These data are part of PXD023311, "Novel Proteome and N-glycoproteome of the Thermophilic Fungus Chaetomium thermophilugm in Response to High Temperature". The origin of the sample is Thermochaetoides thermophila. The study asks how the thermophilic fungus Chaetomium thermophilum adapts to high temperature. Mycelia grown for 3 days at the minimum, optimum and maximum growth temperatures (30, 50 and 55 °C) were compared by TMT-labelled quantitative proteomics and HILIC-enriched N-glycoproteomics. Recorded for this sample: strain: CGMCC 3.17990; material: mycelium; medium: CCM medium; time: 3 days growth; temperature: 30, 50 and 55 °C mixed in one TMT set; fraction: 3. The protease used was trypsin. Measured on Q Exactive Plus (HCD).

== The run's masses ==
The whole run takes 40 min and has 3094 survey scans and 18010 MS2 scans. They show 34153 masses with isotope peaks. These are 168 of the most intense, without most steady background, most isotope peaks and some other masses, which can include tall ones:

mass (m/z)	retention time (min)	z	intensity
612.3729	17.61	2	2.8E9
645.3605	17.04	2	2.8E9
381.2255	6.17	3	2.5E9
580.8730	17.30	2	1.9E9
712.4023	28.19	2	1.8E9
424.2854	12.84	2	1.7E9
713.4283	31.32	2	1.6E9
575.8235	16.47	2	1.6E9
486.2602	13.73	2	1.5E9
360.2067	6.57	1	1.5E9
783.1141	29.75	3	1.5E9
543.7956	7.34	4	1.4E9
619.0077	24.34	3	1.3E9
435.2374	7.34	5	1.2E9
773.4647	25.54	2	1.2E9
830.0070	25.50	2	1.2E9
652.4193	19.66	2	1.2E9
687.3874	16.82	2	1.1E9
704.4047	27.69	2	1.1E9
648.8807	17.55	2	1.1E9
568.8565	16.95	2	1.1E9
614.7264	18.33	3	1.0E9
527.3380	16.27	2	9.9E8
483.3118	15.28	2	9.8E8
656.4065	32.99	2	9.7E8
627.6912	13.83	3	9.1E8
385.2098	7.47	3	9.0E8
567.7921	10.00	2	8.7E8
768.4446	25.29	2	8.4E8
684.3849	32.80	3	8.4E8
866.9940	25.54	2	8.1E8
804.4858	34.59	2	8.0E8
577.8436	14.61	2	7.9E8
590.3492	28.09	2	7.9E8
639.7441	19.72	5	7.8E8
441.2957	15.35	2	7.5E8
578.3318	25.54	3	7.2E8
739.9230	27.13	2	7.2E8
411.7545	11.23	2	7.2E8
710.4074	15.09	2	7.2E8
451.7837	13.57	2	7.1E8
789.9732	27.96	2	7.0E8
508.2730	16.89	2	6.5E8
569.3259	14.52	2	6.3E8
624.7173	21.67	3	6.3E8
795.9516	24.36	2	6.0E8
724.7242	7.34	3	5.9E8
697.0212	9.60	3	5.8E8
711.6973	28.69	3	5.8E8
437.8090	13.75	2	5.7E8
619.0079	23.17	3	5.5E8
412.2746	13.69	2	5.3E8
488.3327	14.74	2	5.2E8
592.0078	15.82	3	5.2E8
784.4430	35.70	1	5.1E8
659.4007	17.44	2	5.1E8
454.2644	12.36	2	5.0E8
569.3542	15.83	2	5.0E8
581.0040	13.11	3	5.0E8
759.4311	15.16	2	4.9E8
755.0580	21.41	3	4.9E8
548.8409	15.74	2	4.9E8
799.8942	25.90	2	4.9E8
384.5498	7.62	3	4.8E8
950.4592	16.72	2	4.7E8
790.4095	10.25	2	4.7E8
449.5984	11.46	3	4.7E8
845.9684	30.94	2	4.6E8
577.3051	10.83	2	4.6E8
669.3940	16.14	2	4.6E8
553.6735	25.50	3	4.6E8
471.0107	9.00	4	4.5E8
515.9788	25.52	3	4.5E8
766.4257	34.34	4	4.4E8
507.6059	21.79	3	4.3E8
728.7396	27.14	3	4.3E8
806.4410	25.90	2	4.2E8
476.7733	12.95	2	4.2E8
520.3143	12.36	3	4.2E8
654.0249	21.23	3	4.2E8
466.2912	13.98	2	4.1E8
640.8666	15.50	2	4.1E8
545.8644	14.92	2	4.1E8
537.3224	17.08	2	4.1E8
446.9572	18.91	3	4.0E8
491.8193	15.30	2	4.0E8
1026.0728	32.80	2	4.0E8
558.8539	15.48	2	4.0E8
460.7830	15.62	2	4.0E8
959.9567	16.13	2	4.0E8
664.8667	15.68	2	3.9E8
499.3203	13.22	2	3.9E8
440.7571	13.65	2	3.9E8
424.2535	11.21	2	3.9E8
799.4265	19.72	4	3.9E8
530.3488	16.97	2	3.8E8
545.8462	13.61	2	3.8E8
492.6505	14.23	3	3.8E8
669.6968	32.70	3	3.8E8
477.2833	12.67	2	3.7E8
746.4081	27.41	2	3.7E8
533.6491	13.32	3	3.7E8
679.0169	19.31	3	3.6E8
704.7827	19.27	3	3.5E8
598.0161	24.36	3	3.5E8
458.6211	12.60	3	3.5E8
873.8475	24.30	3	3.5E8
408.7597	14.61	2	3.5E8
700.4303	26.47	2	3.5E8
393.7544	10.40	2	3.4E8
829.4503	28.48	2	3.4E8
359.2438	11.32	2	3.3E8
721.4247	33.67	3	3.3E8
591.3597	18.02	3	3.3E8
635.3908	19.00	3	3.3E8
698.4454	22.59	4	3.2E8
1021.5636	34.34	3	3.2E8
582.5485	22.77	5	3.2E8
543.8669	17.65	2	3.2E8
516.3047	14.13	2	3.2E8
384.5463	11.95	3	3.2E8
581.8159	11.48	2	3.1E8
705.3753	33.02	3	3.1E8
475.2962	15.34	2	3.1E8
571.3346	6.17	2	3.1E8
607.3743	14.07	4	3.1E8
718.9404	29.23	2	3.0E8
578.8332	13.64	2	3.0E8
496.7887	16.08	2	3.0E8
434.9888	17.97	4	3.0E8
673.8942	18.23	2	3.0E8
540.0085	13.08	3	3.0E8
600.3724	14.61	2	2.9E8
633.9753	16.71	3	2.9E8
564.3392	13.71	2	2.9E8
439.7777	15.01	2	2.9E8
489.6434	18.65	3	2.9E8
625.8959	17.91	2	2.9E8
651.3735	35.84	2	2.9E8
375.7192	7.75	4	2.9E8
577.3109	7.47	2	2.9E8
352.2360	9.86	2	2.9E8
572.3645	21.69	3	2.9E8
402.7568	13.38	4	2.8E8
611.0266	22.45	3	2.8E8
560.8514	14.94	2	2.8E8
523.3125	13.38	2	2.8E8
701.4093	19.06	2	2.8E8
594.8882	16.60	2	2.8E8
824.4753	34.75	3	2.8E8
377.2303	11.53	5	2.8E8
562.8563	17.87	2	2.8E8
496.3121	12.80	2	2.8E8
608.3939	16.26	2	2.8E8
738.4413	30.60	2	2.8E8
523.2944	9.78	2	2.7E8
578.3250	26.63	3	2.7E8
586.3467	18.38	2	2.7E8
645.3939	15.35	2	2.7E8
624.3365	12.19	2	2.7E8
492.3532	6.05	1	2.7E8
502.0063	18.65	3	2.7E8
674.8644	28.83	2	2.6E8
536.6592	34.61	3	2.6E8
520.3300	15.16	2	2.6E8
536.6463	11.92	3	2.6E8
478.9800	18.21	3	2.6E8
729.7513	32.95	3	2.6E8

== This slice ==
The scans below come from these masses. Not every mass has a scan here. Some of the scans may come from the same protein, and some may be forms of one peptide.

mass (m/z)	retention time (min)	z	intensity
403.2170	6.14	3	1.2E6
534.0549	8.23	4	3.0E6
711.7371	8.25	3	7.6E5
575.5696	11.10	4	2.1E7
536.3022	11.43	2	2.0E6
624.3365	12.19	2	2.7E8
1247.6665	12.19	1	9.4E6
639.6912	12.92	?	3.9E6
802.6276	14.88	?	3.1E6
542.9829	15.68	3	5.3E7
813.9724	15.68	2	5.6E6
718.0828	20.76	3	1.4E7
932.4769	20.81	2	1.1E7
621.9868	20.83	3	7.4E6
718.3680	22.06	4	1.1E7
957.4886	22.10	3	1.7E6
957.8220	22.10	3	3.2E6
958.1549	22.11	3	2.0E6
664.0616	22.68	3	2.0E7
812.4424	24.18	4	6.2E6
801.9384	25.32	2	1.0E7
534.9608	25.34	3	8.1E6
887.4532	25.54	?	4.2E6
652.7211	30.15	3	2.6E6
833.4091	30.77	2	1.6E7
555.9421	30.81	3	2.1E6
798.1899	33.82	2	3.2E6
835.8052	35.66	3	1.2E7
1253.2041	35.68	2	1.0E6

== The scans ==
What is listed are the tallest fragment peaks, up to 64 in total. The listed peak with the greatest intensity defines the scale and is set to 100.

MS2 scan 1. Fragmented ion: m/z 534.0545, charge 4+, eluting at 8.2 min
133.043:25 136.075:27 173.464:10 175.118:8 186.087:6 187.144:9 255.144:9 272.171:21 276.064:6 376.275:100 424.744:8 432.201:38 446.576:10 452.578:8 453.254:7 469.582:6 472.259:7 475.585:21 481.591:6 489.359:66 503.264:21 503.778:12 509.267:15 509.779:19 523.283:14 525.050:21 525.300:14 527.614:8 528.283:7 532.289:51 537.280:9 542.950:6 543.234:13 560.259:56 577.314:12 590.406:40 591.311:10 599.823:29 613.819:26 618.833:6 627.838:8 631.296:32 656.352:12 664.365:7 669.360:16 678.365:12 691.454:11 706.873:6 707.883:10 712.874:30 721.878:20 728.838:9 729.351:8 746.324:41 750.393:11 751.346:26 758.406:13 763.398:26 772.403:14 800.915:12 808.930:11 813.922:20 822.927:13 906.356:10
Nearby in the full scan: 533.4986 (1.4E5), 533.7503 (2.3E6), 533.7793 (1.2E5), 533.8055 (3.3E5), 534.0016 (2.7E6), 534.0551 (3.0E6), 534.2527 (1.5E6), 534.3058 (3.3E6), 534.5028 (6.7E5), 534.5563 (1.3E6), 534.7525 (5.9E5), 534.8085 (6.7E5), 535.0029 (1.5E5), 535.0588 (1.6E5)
Identified fragments:
* 376.275 = y1
* 489.359 = y2
* 590.406 = y3
* 691.454 = y4
* 577.314 = b9^2
* 627.838 = b10^2
* 678.365 = b11^2
* 452.578 = b11^3
* 721.878 = b12^2
* 481.591 = b12^3
* 772.403 = b13^2
* 822.927 = b14^2
* 525.300 = y8-18^2
* 618.833 = b10-18^2
* 669.360 = b11-18^2
* 712.874 = b12-18^2
* 763.398 = b13-18^2
* 813.922 = b14-18^2
First choice: (tmt)-RGPARPSDSTTSTTIK(tmt) (90%)

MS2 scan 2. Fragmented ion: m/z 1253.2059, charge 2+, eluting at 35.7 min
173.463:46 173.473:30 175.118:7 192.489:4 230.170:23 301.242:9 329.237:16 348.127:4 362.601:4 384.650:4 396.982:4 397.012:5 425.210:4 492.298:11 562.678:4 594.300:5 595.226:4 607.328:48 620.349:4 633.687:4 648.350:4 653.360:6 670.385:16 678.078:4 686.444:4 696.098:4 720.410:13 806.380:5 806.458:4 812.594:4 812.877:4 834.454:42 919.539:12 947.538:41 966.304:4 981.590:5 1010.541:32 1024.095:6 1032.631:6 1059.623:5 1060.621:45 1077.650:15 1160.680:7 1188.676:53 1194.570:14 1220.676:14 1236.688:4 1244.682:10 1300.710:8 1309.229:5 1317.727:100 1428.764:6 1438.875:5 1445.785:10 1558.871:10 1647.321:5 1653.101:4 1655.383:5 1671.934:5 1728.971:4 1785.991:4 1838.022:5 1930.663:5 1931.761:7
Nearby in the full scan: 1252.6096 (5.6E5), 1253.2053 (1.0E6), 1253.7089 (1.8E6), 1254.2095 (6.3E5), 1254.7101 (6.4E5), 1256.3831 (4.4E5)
Identified fragments:
* 175.118 = y1
* 670.385 = y6
* 1010.541 = y9
* 1220.676 = y11
* 1317.727 = y12
* 1445.785 = y13
* 1558.871 = y14
* 1785.991 = y16
* 329.237 = b1
* 492.298 = b2
* 607.328 = b3
* 720.410 = b4
* 834.454 = b5
* 947.538 = b6
* 1060.621 = b7
* 1188.676 = b8
* 653.360 = y6-17
* 1300.710 = y12-17
* 1428.764 = y13-17
* 301.242 = a1
* 806.458 = a5
* 919.539 = a6
* 1032.631 = a7
* 1160.680 = a8
* 1244.682 = precursor-17^2
* 594.300 = int. PGWPGV
* 648.350 = int. PPIPGW
* 230.170 = tag ion
First choice: (tmt)-VYDLNLLQPPIPGWPGVLER (99%)

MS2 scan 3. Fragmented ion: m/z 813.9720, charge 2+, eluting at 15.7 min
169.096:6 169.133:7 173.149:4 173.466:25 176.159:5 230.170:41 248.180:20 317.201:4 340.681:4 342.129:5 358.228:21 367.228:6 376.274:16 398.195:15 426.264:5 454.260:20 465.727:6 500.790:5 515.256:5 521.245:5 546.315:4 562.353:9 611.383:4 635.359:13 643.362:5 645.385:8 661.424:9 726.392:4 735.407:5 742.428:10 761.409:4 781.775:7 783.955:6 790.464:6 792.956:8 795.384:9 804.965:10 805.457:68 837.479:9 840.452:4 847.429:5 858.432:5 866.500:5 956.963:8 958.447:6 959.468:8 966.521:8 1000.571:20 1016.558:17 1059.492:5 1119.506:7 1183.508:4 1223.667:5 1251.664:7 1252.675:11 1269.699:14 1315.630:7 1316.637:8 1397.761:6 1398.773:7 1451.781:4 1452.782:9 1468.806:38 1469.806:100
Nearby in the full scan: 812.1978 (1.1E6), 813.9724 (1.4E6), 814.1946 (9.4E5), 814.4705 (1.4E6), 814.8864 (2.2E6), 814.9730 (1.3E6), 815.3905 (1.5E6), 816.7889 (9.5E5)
Identified fragments:
* 376.274 = y1
* 562.353 = y2
* 661.424 = y3
* 790.464 = y4
* 1016.558 = y6
* 635.359 = y8^2
* 358.228 = b1
* 611.383 = b3
* 837.479 = b5
* 966.521 = b6
* 1251.664 = b8
* 1252.675 = y8-17
* 1223.667 = a8
* 804.965 = precursor-18^2
* 805.457 = precursor-17^2
* 230.170 = tag ion
First choice: (tmt)-QPRPEEVWK(tmt) (99%)

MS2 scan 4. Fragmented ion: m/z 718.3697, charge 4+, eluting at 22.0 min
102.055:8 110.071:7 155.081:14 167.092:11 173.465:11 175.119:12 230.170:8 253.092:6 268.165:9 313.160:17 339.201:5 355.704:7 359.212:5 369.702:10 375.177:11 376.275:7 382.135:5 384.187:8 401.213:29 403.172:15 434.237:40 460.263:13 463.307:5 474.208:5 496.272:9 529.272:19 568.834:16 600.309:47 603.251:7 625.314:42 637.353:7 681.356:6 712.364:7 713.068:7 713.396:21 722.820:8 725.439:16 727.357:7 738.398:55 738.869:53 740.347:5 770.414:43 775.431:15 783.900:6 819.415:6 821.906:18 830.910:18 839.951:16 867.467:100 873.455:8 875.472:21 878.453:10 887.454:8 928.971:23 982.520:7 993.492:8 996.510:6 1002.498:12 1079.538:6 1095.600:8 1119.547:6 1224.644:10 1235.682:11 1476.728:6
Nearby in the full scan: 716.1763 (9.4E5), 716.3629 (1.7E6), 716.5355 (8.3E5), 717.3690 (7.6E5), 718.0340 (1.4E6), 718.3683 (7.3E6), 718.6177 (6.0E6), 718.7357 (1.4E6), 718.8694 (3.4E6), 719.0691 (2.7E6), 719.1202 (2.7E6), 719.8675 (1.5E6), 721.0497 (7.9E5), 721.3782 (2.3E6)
Identified fragments:
* 175.119 = y1
* 401.213 = y3
* 529.272 = y4
* 600.309 = y5
* 713.396 = y6
* 770.414 = y7
* 867.467 = y8
* 434.237 = y8^2
* 996.510 = y9
* 359.212 = b1
* 496.272 = b2
* 625.314 = b3
* 313.160 = b3^2
* 738.398 = b4
* 369.702 = b4^2
* 982.520 = b6
* 1095.600 = b7
* 1224.644 = b8
* 681.356 = b9^2
* 1476.728 = b10
* 738.869 = b10^2
* 830.910 = b12^2
* 887.454 = b13^2
* 1002.498 = b15^2
* 1079.538 = b17^2
* 384.187 = y3-17
* 821.906 = b12-18^2
* 878.453 = b13-18^2
* 928.971 = b14-18^2
* 993.492 = b15-18^2
* 155.081 = int. PG
* 253.092 = int. HD
* 268.165 = int. PGL
* 339.201 = int. PGLA
* 382.135 = int. EHD
* 102.055 = imm. E
* 110.071 = imm. H
* 230.170 = tag ion
First choice: (tmt)-EHEIPFIEHDPSITEPGLAQPER (99%)

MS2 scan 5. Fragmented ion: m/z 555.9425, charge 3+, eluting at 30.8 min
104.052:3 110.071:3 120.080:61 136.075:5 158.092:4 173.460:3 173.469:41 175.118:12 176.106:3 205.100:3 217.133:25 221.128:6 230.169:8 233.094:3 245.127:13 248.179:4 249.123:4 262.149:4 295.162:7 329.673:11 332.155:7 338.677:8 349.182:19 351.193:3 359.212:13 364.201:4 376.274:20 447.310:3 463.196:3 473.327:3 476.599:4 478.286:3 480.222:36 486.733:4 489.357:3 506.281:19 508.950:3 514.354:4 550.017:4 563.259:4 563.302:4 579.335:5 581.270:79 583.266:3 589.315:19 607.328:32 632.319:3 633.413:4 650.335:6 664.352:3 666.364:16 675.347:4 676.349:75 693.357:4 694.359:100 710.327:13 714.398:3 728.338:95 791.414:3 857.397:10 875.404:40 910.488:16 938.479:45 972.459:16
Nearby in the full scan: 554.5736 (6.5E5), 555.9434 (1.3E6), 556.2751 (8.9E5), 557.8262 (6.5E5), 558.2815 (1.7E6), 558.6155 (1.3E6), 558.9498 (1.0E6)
Identified fragments:
* 175.118 = y1
* 262.149 = y2
* 349.182 = y3
* 480.222 = y4
* 581.270 = y5
* 728.338 = y6
* 875.404 = y7
* 972.459 = y8
* 486.733 = y8^2
* 359.212 = b1
* 506.281 = b2
* 607.328 = b3
* 694.359 = b4
* 791.414 = b5
* 938.479 = b6
* 158.092 = y1-17
* 245.127 = y2-17
* 332.155 = y3-17
* 463.196 = y4-17
* 563.259 = y5-18
* 710.327 = y6-18
* 857.397 = y7-18
* 589.315 = b3-18
* 676.349 = b4-18
* 478.286 = a2
* 579.335 = a3
* 666.364 = a4
* 910.488 = a6
* 205.100 = int. TM-28
* 221.128 = int. FT-28
* 233.094 = int. TM
* 249.123 = int. FT
* 104.052 = imm. M
* 120.080 = imm. F
* 230.169 = tag ion
First choice: (tmt)-EFTSPFFTMSSR (99%)

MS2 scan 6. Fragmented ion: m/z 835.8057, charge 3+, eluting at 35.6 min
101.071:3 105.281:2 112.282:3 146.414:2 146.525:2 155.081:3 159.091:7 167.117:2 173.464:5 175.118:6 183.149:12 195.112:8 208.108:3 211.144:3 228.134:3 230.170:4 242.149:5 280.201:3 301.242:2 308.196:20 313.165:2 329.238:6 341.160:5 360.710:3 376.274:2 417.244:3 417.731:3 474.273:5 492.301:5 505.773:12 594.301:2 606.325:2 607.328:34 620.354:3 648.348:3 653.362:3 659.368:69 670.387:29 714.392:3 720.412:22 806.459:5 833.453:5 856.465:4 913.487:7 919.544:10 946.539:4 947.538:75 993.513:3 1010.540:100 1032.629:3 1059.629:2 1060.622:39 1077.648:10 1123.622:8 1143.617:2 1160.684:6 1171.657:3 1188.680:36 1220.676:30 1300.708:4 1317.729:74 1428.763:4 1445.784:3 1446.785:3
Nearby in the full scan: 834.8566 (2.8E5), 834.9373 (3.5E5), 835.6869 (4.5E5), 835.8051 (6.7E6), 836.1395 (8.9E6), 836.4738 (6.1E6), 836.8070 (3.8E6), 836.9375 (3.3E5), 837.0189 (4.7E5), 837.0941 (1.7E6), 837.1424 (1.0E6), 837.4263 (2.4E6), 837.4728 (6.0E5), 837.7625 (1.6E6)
Same neutral mass as scan 2, at another charge and at about the same time. Shared peaks include that scan's b7, b8, y1, y6, y9, y11, y12 and y13.
Identified fragments:
* 175.118 = y1
* 417.244 = y3
* 670.387 = y6
* 856.465 = y7
* 913.487 = y8
* 1010.540 = y9
* 505.773 = y9^2
* 1123.622 = y10
* 1220.676 = y11
* 1317.729 = y12
* 659.368 = y12^2
* 1445.784 = y13
* 329.238 = b1
* 492.301 = b2
* 607.328 = b3
* 720.412 = b4
* 947.538 = b6
* 1060.622 = b7
* 1188.680 = b8
* 653.362 = y6-17
* 993.513 = y9-17
* 1300.708 = y12-17
* 1428.763 = y13-17
* 714.392 = y13-18^2
* 1171.657 = b8-17
* 301.242 = a1
* 919.544 = a6
* 1032.629 = a7
* 1160.684 = a8
* 155.081 = int. PG
* 167.117 = int. PP-28
* 183.149 = int. PI-28
* 195.112 = int. PP
* 211.144 = int. PI
* 228.134 = int. LN
* 242.149 = int. LQ
* 308.196 = int. PPI
* 341.160 = int. PGW
* 594.301 = int. PGWPGV
* 648.348 = int. PPIPGW
* 101.071 = imm. Q
* 159.091 = imm. W
* 230.170 = tag ion
* 1446.785 = y13 isotope
First choice: (tmt)-VYDLNLLQPPIPGWPGVLER (99%)

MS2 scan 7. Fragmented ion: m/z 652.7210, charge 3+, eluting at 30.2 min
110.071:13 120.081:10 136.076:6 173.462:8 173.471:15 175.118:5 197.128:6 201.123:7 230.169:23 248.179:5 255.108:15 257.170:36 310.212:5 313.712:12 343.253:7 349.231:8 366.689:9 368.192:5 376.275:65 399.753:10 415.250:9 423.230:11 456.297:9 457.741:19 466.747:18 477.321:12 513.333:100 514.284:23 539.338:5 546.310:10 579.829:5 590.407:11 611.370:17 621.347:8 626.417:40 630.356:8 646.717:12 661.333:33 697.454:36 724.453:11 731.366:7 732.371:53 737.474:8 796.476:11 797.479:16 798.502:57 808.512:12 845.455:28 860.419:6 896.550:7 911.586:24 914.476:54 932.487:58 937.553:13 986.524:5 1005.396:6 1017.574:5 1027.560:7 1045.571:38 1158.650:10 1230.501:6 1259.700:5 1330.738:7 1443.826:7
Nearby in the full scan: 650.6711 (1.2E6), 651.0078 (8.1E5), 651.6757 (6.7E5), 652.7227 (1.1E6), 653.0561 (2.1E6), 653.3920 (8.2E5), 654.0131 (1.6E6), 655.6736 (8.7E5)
Identified fragments:
* 376.275 = y1
* 513.333 = y2
* 257.170 = y2^2
* 626.417 = y3
* 313.712 = y3^2
* 697.454 = y4
* 349.231 = y4^2
* 798.502 = y5
* 399.753 = y5^2
* 911.586 = y6
* 456.297 = y6^2
* 546.310 = b3
* 661.333 = b4
* 732.371 = b5
* 845.455 = b6
* 932.487 = b7
* 1045.571 = b8
* 1158.650 = b9
* 1259.700 = b10
* 1330.738 = b11
* 1443.826 = b12
* 914.476 = b7-18
* 1027.560 = b8-18
* 1017.574 = a8
* 646.717 = precursor-18^3
* 201.123 = int. LS
* 110.071 = imm. H
* 230.169 = tag ion
First choice: (tmt)-TTNN(deam)ALSILTAIHK(tmt) (85%) / (tmt)-TTN(deam)NALSILTAIHK(tmt) (10%)
Too few site-determining ions to place the modification firmly.

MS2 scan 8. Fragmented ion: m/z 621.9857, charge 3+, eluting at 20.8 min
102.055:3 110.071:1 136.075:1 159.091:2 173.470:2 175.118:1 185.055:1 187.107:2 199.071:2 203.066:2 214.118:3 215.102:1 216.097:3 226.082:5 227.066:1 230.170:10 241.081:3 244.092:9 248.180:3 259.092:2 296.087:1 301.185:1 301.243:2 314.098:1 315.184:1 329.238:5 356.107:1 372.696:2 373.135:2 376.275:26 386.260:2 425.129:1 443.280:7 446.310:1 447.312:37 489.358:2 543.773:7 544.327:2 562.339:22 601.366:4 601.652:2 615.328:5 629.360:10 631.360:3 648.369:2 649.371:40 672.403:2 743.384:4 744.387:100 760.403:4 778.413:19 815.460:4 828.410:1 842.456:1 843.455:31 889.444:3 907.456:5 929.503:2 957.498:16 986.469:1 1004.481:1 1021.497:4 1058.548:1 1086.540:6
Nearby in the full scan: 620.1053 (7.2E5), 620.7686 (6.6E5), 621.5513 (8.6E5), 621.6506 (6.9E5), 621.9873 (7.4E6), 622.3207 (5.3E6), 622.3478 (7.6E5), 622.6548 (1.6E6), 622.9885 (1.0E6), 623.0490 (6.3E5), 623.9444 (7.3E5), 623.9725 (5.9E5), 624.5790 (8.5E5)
Identified fragments:
* 376.275 = y1
* 447.312 = y2
* 562.339 = y3
* 649.371 = y4
* 778.413 = y5
* 907.456 = y6
* 1021.497 = y7
* 329.238 = b1
* 386.260 = b2
* 443.280 = b3
* 629.360 = b4
* 744.387 = b5
* 843.455 = b6
* 957.498 = b7
* 1086.540 = b8
* 544.327 = y3-18
* 631.360 = y4-18
* 760.403 = y5-18
* 889.444 = y6-18
* 301.243 = a1
* 601.366 = a4
* 815.460 = a6
* 929.503 = a7
* 1058.548 = a8
* 185.055 = int. SD-18
* 187.107 = int. DV-28
* 203.066 = int. SD
* 214.118 = int. VN
* 215.102 = int. DV
* 216.097 = int. NE-28
* 226.082 = int. NE-18
* 241.081 = int. EE-18
* 244.092 = int. NE
* 259.092 = int. EE
* 373.135 = int. NEE
* 102.055 = imm. E
* 159.091 = imm. W
* 230.170 = tag ion
First choice: (tmt)-VGGWDVNEESDAK(tmt) (99%)

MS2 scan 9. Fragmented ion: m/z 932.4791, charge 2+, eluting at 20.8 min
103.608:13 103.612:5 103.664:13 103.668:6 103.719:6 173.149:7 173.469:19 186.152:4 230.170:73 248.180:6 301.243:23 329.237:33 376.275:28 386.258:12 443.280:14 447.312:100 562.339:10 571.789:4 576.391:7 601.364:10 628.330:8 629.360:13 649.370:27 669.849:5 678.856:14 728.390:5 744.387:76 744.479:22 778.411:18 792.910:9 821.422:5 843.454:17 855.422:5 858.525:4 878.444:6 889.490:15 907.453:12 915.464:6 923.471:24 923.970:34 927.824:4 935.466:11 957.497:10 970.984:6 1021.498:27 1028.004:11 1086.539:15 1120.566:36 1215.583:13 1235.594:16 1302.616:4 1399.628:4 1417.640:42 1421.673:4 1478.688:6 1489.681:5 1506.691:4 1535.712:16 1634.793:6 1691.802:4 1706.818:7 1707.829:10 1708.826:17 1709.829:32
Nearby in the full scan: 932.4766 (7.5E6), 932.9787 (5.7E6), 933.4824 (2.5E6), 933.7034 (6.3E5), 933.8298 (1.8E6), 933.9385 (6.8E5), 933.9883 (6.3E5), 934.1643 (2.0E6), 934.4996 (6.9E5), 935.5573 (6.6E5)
Same neutral mass as scan 8, in a different charge state and at about the same time. Recurring here: that scan's b8, y1, y2, y3, y4, y5, y6 and y7.
Identified fragments:
* 376.275 = y1
* 447.312 = y2
* 562.339 = y3
* 649.370 = y4
* 778.411 = y5
* 907.453 = y6
* 1021.498 = y7
* 1120.566 = y8
* 1235.594 = y9
* 1421.673 = y10
* 1478.688 = y11
* 1535.712 = y12
* 329.237 = b1
* 386.258 = b2
* 443.280 = b3
* 629.360 = b4
* 744.387 = b5
* 843.454 = b6
* 957.497 = b7
* 1086.539 = b8
* 1215.583 = b9
* 1302.616 = b10
* 1417.640 = b11
* 1399.628 = b11-18
* 301.243 = a1
* 601.364 = a4
* 923.471 = precursor-18^2
* 923.970 = precursor-17^2
* 230.170 = tag ion
First choice: (tmt)-VGGWDVNEESDAK(tmt) (99%)

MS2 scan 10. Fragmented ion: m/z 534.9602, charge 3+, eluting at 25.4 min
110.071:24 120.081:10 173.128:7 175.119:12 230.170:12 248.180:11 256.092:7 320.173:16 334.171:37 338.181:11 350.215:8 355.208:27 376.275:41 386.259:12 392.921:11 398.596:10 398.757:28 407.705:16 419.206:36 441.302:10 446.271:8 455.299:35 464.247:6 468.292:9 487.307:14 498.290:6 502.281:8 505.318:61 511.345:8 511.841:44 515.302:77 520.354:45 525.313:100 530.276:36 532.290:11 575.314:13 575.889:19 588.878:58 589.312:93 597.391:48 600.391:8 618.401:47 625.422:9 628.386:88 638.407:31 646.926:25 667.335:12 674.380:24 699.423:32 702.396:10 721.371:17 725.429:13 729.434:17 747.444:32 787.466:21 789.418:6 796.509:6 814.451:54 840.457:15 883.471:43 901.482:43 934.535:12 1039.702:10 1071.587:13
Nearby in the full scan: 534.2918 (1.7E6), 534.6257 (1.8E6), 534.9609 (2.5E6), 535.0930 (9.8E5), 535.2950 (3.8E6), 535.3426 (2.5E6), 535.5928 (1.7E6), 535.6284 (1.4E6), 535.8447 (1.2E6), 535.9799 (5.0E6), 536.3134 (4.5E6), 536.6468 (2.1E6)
Identified fragments:
* 175.119 = y1
* 419.206 = y3
* 532.290 = y4
* 589.312 = y5
* 702.396 = y6
* 386.259 = b2
* 515.302 = b3
* 628.386 = b4
* 699.423 = b5
* 814.451 = b6
* 901.482 = b7
* 1071.587 = b9
* 355.208 = y3-64
* 468.292 = y4-64
* 525.313 = y5-64
* 725.429 = y7-64
* 840.457 = y8-64
* 883.471 = b7-18
* 487.307 = a3
* 600.391 = a4
* 230.170 = tag ion
First choice: (tmt)-GVELADSLGLPM(ox)R (99%)

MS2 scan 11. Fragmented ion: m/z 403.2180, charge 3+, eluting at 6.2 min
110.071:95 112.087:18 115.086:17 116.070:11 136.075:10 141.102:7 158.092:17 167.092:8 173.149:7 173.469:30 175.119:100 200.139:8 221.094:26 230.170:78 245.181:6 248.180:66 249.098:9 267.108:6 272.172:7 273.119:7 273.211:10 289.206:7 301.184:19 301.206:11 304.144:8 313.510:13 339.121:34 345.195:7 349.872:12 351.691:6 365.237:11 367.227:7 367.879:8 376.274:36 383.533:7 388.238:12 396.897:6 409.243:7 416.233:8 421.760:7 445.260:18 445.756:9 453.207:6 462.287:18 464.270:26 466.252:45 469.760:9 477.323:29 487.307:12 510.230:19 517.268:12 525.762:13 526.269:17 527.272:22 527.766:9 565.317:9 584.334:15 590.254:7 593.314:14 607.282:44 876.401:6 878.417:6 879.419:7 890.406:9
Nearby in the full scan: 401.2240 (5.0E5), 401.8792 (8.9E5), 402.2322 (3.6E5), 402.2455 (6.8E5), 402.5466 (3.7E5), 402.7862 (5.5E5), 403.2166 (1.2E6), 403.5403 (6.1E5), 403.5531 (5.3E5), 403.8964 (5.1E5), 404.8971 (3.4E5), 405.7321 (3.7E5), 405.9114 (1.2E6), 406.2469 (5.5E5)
Identified fragments:
* 175.119 = y1
* 453.207 = y3
* 510.230 = y4
* 607.282 = y5
* 304.144 = y5^2
* 301.206 = b1
* 388.238 = b2
* 445.260 = b3
* 301.184 = b4^2
* 517.268 = b8^2
* 158.092 = y1-17
* 273.119 = y2-17
* 590.254 = y5-17
* 890.406 = y8-17
* 584.334 = b4-17
* 273.211 = a1
* 112.087 = imm. R-17
* 136.075 = imm. Y
* 230.170 = tag ion
First choice: (tmt)-ASGRPGYDR (99%)

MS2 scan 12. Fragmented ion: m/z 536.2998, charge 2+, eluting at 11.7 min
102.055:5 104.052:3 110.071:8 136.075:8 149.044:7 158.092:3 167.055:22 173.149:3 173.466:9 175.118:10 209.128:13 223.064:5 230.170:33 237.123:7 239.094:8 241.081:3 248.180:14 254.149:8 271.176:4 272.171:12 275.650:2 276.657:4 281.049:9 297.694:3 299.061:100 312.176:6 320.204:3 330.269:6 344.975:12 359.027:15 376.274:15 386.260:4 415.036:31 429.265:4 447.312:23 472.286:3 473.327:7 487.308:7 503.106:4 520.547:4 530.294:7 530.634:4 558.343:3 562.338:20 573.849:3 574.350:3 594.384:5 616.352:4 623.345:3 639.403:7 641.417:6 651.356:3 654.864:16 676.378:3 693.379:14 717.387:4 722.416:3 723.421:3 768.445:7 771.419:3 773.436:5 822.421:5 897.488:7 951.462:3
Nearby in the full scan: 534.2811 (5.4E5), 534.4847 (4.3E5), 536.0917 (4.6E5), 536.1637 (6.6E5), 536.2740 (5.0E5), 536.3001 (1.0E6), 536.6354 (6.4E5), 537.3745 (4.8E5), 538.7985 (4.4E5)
Identified fragments: nothing assigned
First choice: no confident match

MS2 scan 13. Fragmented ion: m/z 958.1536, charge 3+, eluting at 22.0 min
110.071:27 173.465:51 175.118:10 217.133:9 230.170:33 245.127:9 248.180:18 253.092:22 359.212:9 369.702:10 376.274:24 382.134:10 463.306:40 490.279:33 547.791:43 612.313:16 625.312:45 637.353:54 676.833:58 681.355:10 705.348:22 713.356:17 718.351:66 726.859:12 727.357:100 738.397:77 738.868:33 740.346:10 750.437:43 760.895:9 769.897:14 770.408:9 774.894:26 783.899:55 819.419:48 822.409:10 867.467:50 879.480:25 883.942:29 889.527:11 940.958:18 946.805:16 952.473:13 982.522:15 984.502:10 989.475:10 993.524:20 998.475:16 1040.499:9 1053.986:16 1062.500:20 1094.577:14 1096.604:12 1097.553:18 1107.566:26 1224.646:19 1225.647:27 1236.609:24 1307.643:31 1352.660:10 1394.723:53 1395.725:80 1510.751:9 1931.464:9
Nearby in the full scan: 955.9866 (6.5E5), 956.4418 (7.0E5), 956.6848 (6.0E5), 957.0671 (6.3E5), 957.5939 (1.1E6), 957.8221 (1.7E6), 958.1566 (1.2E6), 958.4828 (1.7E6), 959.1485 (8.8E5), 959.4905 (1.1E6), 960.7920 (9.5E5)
Identified fragments:
* 175.118 = y1
* 770.408 = y7
* 867.467 = y8
* 1097.553 = y10
* 1394.723 = y13
* 359.212 = b1
* 625.312 = b3
* 738.397 = b4
* 369.702 = b4^2
* 982.522 = b6
* 1224.646 = b8
* 681.355 = b9^2
* 738.868 = b10^2
* 382.134 = int. EHD
* 110.071 = imm. H
* 230.170 = tag ion
* 1225.647 = b8 isotope
* 1395.725 = y13 isotope
First choice: (tmt)-EHEIPFIEHDPSITEPGLAQPER at M+2 (99%)

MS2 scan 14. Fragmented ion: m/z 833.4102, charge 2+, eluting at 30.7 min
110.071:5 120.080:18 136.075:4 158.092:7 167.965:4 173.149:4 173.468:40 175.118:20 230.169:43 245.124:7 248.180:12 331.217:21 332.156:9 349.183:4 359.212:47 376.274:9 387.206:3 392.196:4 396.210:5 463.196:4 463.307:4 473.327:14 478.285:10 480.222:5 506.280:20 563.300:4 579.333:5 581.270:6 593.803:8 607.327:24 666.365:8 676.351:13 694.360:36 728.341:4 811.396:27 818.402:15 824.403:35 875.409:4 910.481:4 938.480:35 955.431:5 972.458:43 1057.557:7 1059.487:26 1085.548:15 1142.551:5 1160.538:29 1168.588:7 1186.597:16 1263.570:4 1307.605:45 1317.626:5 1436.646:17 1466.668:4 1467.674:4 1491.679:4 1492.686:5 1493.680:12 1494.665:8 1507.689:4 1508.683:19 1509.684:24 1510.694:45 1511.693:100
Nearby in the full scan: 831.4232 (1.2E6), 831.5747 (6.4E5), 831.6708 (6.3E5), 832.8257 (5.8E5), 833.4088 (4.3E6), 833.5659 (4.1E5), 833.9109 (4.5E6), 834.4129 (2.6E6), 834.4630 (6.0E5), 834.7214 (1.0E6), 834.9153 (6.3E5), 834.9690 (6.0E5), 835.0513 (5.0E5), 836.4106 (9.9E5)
Same neutral mass as scan 5, in a different charge state and at about the same time. Shared peaks include scan 5's b6, y1, y3, y4, y5, y6, y7 and y8.
Identified fragments:
* 175.118 = y1
* 349.183 = y3
* 480.222 = y4
* 581.270 = y5
* 728.341 = y6
* 875.409 = y7
* 972.458 = y8
* 1059.487 = y9
* 1160.538 = y10
* 1307.605 = y11
* 359.212 = b1
* 506.280 = b2
* 607.327 = b3
* 694.360 = b4
* 938.480 = b6
* 1085.548 = b7
* 1186.597 = b8
* 1317.626 = b9
* 158.092 = y1-17
* 245.124 = y2-17
* 332.156 = y3-17
* 463.196 = y4-17
* 955.431 = y8-17
* 676.351 = b4-18
* 1168.588 = b8-18
* 331.217 = a1
* 478.285 = a2
* 579.333 = a3
* 666.365 = a4
* 910.481 = a6
* 1057.557 = a7
* 824.403 = precursor-18^2
* 392.196 = int. PFF
* 120.080 = imm. F
* 230.169 = tag ion
First choice: (tmt)-EFTSPFFTMSSR (99%)

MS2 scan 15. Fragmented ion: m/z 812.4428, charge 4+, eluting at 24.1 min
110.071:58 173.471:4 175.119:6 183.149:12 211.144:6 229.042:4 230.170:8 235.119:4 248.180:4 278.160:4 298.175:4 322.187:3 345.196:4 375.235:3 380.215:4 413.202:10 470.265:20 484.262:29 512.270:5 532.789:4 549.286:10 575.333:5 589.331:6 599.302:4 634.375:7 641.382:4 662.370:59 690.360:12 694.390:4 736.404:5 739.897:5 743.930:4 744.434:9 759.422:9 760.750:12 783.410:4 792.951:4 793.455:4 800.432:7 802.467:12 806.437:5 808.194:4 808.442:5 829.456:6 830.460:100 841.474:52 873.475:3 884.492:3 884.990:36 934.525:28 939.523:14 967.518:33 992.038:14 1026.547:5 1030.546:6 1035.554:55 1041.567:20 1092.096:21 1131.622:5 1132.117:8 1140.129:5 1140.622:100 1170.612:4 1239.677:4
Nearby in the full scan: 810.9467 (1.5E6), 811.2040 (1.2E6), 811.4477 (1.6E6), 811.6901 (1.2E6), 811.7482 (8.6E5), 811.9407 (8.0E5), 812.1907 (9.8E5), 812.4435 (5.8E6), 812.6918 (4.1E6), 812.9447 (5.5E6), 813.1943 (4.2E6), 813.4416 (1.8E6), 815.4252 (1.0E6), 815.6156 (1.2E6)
Identified fragments:
* 175.119 = y1
* 375.235 = y3
* 744.434 = y7
* 873.475 = y8
* 1041.567 = y10
* 1170.612 = y11
* 792.951 = y13^2
* 841.474 = y14^2
* 884.990 = y15^2
* 934.525 = y16^2
* 992.038 = y17^2
* 1035.554 = y18^2
* 1092.096 = y19^2
* 1140.622 = y20^2
* 760.750 = y20^3
* 806.437 = y21^3
* 345.196 = b1
* 549.286 = b3
* 662.370 = b4
* 759.422 = b5
* 830.460 = b6
* 967.518 = b7
* 484.262 = b7^2
* 532.789 = b8^2
* 589.331 = b9^2
* 690.360 = b11^2
* 739.897 = b12^2
* 783.410 = b13^2
* 1026.547 = y18-18^2
* 1131.622 = y20-18^2
* 1132.117 = y20-17^2
* 634.375 = a4
* 802.467 = a6
* 939.523 = a7
* 183.149 = int. LP-28
* 211.144 = int. LP
* 235.119 = int. HP
* 298.175 = int. PLS
* 413.202 = int. PLSD
* 512.270 = int. PLSDV
* 599.302 = int. PLSDVS
* 641.382 = int. PGK(tmt)E
* 110.071 = imm. H
* 230.170 = tag ion
* 793.455 = y13^2 isotope
First choice: (tmt)-DFGLPAHPLSDVSPGK(tmt)EPAENAAILSR (99%)

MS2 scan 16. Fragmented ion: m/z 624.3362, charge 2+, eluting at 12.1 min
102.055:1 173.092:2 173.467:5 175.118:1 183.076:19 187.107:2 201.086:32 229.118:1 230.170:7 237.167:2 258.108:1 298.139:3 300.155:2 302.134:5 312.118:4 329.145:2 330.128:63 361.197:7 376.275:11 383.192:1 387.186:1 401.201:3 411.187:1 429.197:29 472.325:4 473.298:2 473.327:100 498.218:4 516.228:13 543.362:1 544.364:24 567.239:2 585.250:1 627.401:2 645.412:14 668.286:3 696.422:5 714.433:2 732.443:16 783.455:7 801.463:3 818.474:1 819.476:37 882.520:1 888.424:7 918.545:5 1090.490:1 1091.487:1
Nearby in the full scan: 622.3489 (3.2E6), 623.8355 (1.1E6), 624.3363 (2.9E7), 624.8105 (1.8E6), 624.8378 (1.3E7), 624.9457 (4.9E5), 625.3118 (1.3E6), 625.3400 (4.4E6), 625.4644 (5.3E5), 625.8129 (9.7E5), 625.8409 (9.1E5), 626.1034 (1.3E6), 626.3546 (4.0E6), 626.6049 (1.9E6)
Identified fragments:
* 376.275 = y1
* 473.327 = y2
* 544.364 = y3
* 645.412 = y4
* 732.443 = y5
* 819.476 = y6
* 918.545 = y7
* 201.086 = b2
* 330.128 = b3
* 429.197 = b4
* 516.228 = b5
* 627.401 = y4-18
* 714.433 = y5-18
* 801.463 = y6-18
* 183.076 = b2-18
* 312.118 = b3-18
* 411.187 = b4-18
* 498.218 = b5-18
* 585.250 = b6-18
* 102.055 = a1
* 173.092 = a2
* 302.134 = a3
* 401.201 = a4
* 187.107 = int. VS
* 229.118 = int. EV
* 300.155 = int. AEV
* 387.186 = int. AEVS
* 230.170 = tag ion
First choice: (ac)-SAEVSSTAPK(tmt) (99%)

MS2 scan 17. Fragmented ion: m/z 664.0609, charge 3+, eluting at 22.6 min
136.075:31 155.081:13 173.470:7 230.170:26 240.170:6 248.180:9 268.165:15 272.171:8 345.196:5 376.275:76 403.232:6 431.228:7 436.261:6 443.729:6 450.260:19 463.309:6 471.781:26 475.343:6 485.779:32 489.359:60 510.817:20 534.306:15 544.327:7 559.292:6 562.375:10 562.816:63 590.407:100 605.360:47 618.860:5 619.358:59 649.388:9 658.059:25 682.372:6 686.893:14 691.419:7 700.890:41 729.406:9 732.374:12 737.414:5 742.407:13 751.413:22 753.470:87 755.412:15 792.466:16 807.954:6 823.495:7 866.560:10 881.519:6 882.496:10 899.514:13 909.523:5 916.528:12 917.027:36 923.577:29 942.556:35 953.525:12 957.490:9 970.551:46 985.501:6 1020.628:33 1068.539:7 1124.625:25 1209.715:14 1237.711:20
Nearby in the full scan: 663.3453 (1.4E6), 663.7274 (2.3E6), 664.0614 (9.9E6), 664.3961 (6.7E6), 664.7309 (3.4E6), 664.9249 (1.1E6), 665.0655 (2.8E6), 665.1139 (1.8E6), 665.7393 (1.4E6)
Identified fragments:
* 376.275 = y1
* 489.359 = y2
* 590.407 = y3
* 753.470 = y4
* 866.560 = y5
* 923.577 = y6
* 1020.628 = y7
* 510.817 = y7^2
* 823.495 = y13^2
* 345.196 = b1
* 899.514 = b6
* 450.260 = b6^2
* 970.551 = b7
* 485.779 = b7^2
* 534.306 = b8^2
* 1124.625 = b9
* 562.816 = b9^2
* 1237.711 = b10
* 619.358 = b10^2
* 700.890 = b11^2
* 751.413 = b12^2
* 807.954 = b13^2
* 682.372 = b4-17
* 953.525 = b7-17
* 742.407 = b12-18^2
* 942.556 = a7
* 1209.715 = a10
* 658.059 = precursor-18^3
* 155.081 = int. PG
* 268.165 = int. PGL
* 431.228 = int. PGLY
* 136.075 = imm. Y
* 230.170 = tag ion
First choice: (tmt)-DRPTISAPGLYTLK(tmt) (99%)

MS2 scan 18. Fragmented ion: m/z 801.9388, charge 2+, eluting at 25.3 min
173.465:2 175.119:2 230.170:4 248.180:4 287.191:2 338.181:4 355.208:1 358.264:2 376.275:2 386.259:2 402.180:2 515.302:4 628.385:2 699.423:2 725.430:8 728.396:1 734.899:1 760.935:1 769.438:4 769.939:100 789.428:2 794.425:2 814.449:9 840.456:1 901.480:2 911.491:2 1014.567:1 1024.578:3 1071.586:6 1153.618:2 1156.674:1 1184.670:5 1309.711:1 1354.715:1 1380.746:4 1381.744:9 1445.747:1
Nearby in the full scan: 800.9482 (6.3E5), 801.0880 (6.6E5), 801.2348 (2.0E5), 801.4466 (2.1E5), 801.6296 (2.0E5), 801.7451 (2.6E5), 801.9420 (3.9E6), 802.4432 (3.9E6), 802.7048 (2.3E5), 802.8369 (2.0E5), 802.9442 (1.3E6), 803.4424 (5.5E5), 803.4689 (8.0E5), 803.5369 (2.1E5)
Same neutral mass as scan 10, in a different charge state and at about the same time. The peaks in common include scan 10's b2, b3, b4, b5, b6, b7, b9 and y1.
Identified fragments:
* 175.119 = y1
* 789.428 = y7
* 287.191 = b1
* 386.259 = b2
* 515.302 = b3
* 628.385 = b4
* 699.423 = b5
* 814.449 = b6
* 901.480 = b7
* 1014.567 = b8
* 1071.586 = b9
* 1184.670 = b10
* 355.208 = y3-64
* 402.180 = y3-17
* 725.430 = y7-64
* 840.456 = y8-64
* 911.491 = y9-64
* 1024.578 = y10-64
* 1153.618 = y11-64
* 358.264 = a2
* 1156.674 = a10
* 769.939 = precursor-64^2
* 230.170 = tag ion
First choice: (tmt)-GVELADSLGLPM(ox)R (99%)

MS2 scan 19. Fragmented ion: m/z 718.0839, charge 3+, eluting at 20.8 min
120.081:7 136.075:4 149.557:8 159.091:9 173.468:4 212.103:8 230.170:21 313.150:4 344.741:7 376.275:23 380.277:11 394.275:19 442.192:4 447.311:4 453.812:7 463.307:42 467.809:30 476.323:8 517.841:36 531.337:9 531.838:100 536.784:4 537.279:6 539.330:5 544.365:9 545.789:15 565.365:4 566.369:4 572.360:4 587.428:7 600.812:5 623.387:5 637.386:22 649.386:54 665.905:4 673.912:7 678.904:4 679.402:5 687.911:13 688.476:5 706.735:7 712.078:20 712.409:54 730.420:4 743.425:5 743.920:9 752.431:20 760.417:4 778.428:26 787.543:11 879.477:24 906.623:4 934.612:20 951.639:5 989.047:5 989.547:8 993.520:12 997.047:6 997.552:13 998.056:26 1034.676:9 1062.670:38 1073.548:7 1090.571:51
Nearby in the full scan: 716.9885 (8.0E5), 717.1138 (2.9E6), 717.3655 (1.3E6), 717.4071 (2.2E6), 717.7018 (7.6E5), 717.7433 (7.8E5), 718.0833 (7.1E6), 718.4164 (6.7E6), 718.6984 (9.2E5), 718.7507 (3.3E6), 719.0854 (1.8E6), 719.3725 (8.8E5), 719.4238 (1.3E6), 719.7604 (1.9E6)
Identified fragments:
* 376.275 = y1
* 463.307 = y2
* 649.386 = y3
* 778.428 = y4
* 879.477 = y5
* 993.520 = y6
* 1090.571 = y7
* 545.789 = y7^2
* 587.428 = b1
* 688.476 = b2
* 344.741 = b2^2
* 787.543 = b3
* 394.275 = b3^2
* 934.612 = b4
* 467.809 = b4^2
* 1062.670 = b5
* 531.838 = b5^2
* 637.386 = b7^2
* 687.911 = b8^2
* 752.431 = b9^2
* 760.417 = y4-18
* 1073.548 = y7-17
* 536.784 = y7-18^2
* 537.279 = y7-17^2
* 600.812 = y8-18^2
* 678.904 = b8-18^2
* 679.402 = b8-17^2
* 743.425 = b9-18^2
* 743.920 = b9-17^2
* 1034.676 = a5
* 712.078 = precursor-18^3
* 712.409 = precursor-17^3
* 212.103 = int. PN
* 313.150 = int. PNT
* 442.192 = int. PNTE
* 120.081 = imm. F
* 159.091 = imm. W
* 230.170 = tag ion
First choice: (tmt)-K(tmt)TVFQPNTEWSK(tmt) (99%)

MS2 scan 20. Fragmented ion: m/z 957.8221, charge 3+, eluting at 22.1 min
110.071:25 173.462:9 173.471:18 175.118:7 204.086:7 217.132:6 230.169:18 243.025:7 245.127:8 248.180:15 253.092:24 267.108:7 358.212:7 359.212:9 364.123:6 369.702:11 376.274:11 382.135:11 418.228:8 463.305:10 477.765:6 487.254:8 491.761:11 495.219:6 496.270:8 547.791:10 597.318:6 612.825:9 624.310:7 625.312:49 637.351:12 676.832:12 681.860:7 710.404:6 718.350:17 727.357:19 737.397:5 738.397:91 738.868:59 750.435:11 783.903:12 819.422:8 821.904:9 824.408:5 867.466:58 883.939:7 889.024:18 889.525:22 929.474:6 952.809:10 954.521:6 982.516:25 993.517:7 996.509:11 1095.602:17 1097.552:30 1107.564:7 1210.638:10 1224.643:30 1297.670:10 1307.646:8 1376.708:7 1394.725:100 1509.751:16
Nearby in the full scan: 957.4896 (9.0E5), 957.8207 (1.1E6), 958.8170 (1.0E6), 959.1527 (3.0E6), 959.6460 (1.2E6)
Identified fragments:
* 175.118 = y1
* 867.466 = y8
* 996.509 = y9
* 1097.552 = y10
* 1210.638 = y11
* 1297.670 = y12
* 1394.725 = y13
* 1509.751 = y14
* 359.212 = b1
* 496.270 = b2
* 625.312 = b3
* 738.397 = b4
* 369.702 = b4^2
* 418.228 = b5^2
* 982.516 = b6
* 491.761 = b6^2
* 1095.602 = b7
* 1224.643 = b8
* 612.825 = b8^2
* 738.868 = b10^2
* 1376.708 = y13-18
* 821.904 = b12-18^2
* 597.318 = a3
* 710.404 = a4
* 954.521 = a6
* 217.132 = int. PF-28
* 245.127 = int. PF
* 253.092 = int. HD
* 267.108 = int. HE
* 358.212 = int. IPF
* 364.123 = int. EHD-18
* 382.135 = int. EHD
* 487.254 = int. EIPF
* 495.219 = int. IEHD
* 624.310 = int. PFIEH
* 110.071 = imm. H
* 230.169 = tag ion
First choice: (tmt)-EHEIPFIEHDPSITEPGLAQPER at M+1 (99%)

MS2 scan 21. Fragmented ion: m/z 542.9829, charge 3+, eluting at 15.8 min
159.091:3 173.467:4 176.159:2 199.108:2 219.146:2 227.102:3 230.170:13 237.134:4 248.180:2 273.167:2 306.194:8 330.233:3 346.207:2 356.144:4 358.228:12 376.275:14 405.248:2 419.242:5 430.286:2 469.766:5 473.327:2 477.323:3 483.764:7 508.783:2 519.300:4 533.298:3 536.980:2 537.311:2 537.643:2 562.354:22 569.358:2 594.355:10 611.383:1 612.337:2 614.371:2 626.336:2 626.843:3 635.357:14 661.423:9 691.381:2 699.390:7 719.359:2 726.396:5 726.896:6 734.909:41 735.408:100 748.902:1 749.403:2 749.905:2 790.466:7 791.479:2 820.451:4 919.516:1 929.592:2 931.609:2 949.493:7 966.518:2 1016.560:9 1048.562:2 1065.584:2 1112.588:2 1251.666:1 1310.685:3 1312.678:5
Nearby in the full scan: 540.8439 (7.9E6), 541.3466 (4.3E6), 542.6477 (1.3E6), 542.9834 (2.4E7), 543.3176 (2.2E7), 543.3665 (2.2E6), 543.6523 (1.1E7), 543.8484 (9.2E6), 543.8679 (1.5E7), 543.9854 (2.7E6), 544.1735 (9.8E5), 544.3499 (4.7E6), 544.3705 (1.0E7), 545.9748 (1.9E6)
Same neutral mass as scan 3, in a different charge state and at about the same time. Shared peaks include that scan's b6, b8, y1, y2, y3, y4, y6 and y8^2.
Identified fragments:
* 376.275 = y1
* 562.354 = y2
* 661.423 = y3
* 790.466 = y4
* 919.516 = y5
* 1016.560 = y6
* 508.783 = y6^2
* 635.357 = y8^2
* 358.228 = b1
* 611.383 = b3
* 306.194 = b3^2
* 419.242 = b5^2
* 966.518 = b6
* 483.764 = b6^2
* 1065.584 = b7
* 533.298 = b7^2
* 1251.666 = b8
* 626.336 = b8^2
* 273.167 = y2-17^2
* 626.843 = y8-17^2
* 594.355 = b3-17
* 346.207 = b4-17^2
* 820.451 = b5-17
* 949.493 = b6-17
* 1048.562 = b7-17
* 330.233 = a1
* 536.980 = precursor-18^3
* 537.311 = precursor-17^3
* 199.108 = int. PE-28
* 227.102 = int. PE
* 356.144 = int. PEE
* 159.091 = imm. W
* 230.170 = tag ion
* 537.643 = precursor-17^3 isotope
First choice: (tmt)-QPRPEEVWK(tmt) (99%)

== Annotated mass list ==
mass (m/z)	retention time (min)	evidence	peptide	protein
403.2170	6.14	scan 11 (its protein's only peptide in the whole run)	(tmt)-ASGRPGYDR	Uncharacterized protein (G0SE73) (rests on one peptide)
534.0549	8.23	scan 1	(tmt)-RGPARPSDSTTSTTIK(tmt)	POM152
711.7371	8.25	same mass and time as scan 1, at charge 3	(tmt)-RGPARPSDSTTSTTIK(tmt)	POM152
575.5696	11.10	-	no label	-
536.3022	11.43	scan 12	no label	-
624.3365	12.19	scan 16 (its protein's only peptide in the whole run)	(ac)-SAEVSSTAPK(tmt)	Uncharacterized protein (G0S3L0) (rests on one peptide)
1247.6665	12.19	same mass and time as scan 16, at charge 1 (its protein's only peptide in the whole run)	(ac)-SAEVSSTAPK(tmt)	Uncharacterized protein (G0S3L0) (rests on one peptide)
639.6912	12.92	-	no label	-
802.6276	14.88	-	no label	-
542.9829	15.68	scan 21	(tmt)-QPRPEEVWK(tmt)	N-acetyltransferase-like protein (G0SC02)
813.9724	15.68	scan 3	(tmt)-QPRPEEVWK(tmt)	N-acetyltransferase-like protein (G0SC02)
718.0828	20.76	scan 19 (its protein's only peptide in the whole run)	(tmt)-K(tmt)TVFQPNTEWSK(tmt)	CTP synthase (G0RXU2) (rests on one peptide)
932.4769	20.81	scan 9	(tmt)-VGGWDVNEESDAK(tmt)	SPRY domain-containing protein (G0SHX2)
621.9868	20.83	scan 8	(tmt)-VGGWDVNEESDAK(tmt)	SPRY domain-containing protein (G0SHX2)
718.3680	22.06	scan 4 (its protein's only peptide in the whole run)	(tmt)-EHEIPFIEHDPSITEPGLAQPER	Uridine nucleosidase-like protein (G0SDV6) (rests on one peptide)
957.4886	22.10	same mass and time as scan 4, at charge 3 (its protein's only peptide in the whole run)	(tmt)-EHEIPFIEHDPSITEPGLAQPER	Uridine nucleosidase-like protein (G0SDV6) (rests on one peptide)
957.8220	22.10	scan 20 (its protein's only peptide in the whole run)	(tmt)-EHEIPFIEHDPSITEPGLAQPER at M+1	Uridine nucleosidase-like protein (G0SDV6) (rests on one peptide)
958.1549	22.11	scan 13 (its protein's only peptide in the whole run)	(tmt)-EHEIPFIEHDPSITEPGLAQPER at M+2	Uridine nucleosidase-like protein (G0SDV6) (rests on one peptide)
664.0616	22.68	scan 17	(tmt)-DRPTISAPGLYTLK(tmt)	POM152
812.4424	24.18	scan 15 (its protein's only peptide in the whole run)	(tmt)-DFGLPAHPLSDVSPGK(tmt)EPAENAAILSR	Anthranilate phosphoribosyltransferase-like protein (G0S6G1) (rests on one peptide)
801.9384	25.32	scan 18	(tmt)-GVELADSLGLPM(ox)R	N-acetyltransferase-like protein (G0SC02)
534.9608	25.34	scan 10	(tmt)-GVELADSLGLPM(ox)R	N-acetyltransferase-like protein (G0SC02)
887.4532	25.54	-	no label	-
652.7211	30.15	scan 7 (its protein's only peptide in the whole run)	(tmt)-TTNN(deam)ALSILTAIHK(tmt) (site uncertain)	Uridine nucleosidase-like protein (G0SDV6) (rests on one peptide)
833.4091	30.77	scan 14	(tmt)-EFTSPFFTMSSR	SPRY domain-containing protein (G0SHX2)
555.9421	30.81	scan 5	(tmt)-EFTSPFFTMSSR	SPRY domain-containing protein (G0SHX2)
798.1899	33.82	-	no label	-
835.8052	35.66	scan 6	(tmt)-VYDLNLLQPPIPGWPGVLER	SPRY domain-containing protein (G0SHX2)
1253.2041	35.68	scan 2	(tmt)-VYDLNLLQPPIPGWPGVLER	SPRY domain-containing protein (G0SHX2)

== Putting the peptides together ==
- Scans 1 and 17: 2 peptides of Nucleoporin POM152 (POM152, G0SB44, Chaetomium thermophilum). These scans cover residues 19-34 and 524-537 of its 1270 residues.
- Scans 2, 5, 6, 8, 9 and 14: 3 peptides of SPRY domain-containing protein (CTHT_0073680, G0SHX2, Chaetomium thermophilum). These scans cover residues 158-177, 279-290 and 324-336 of its 387 residues.
- Scans 3, 10, 18 and 21: 2 peptides of N-acetyltransferase-like protein (CTHT_0055410, G0SC02, Chaetomium thermophilum). These scans cover residues 97-105 and 171-183 of its 253 residues.
- Scans 4, 7, 13 and 20: 2 peptides of Uridine nucleosidase-like protein (CTHT_0053140, G0SDV6, Chaetomium thermophilum). These scans cover residues 642-655 and 912-934 of its 1006 residues.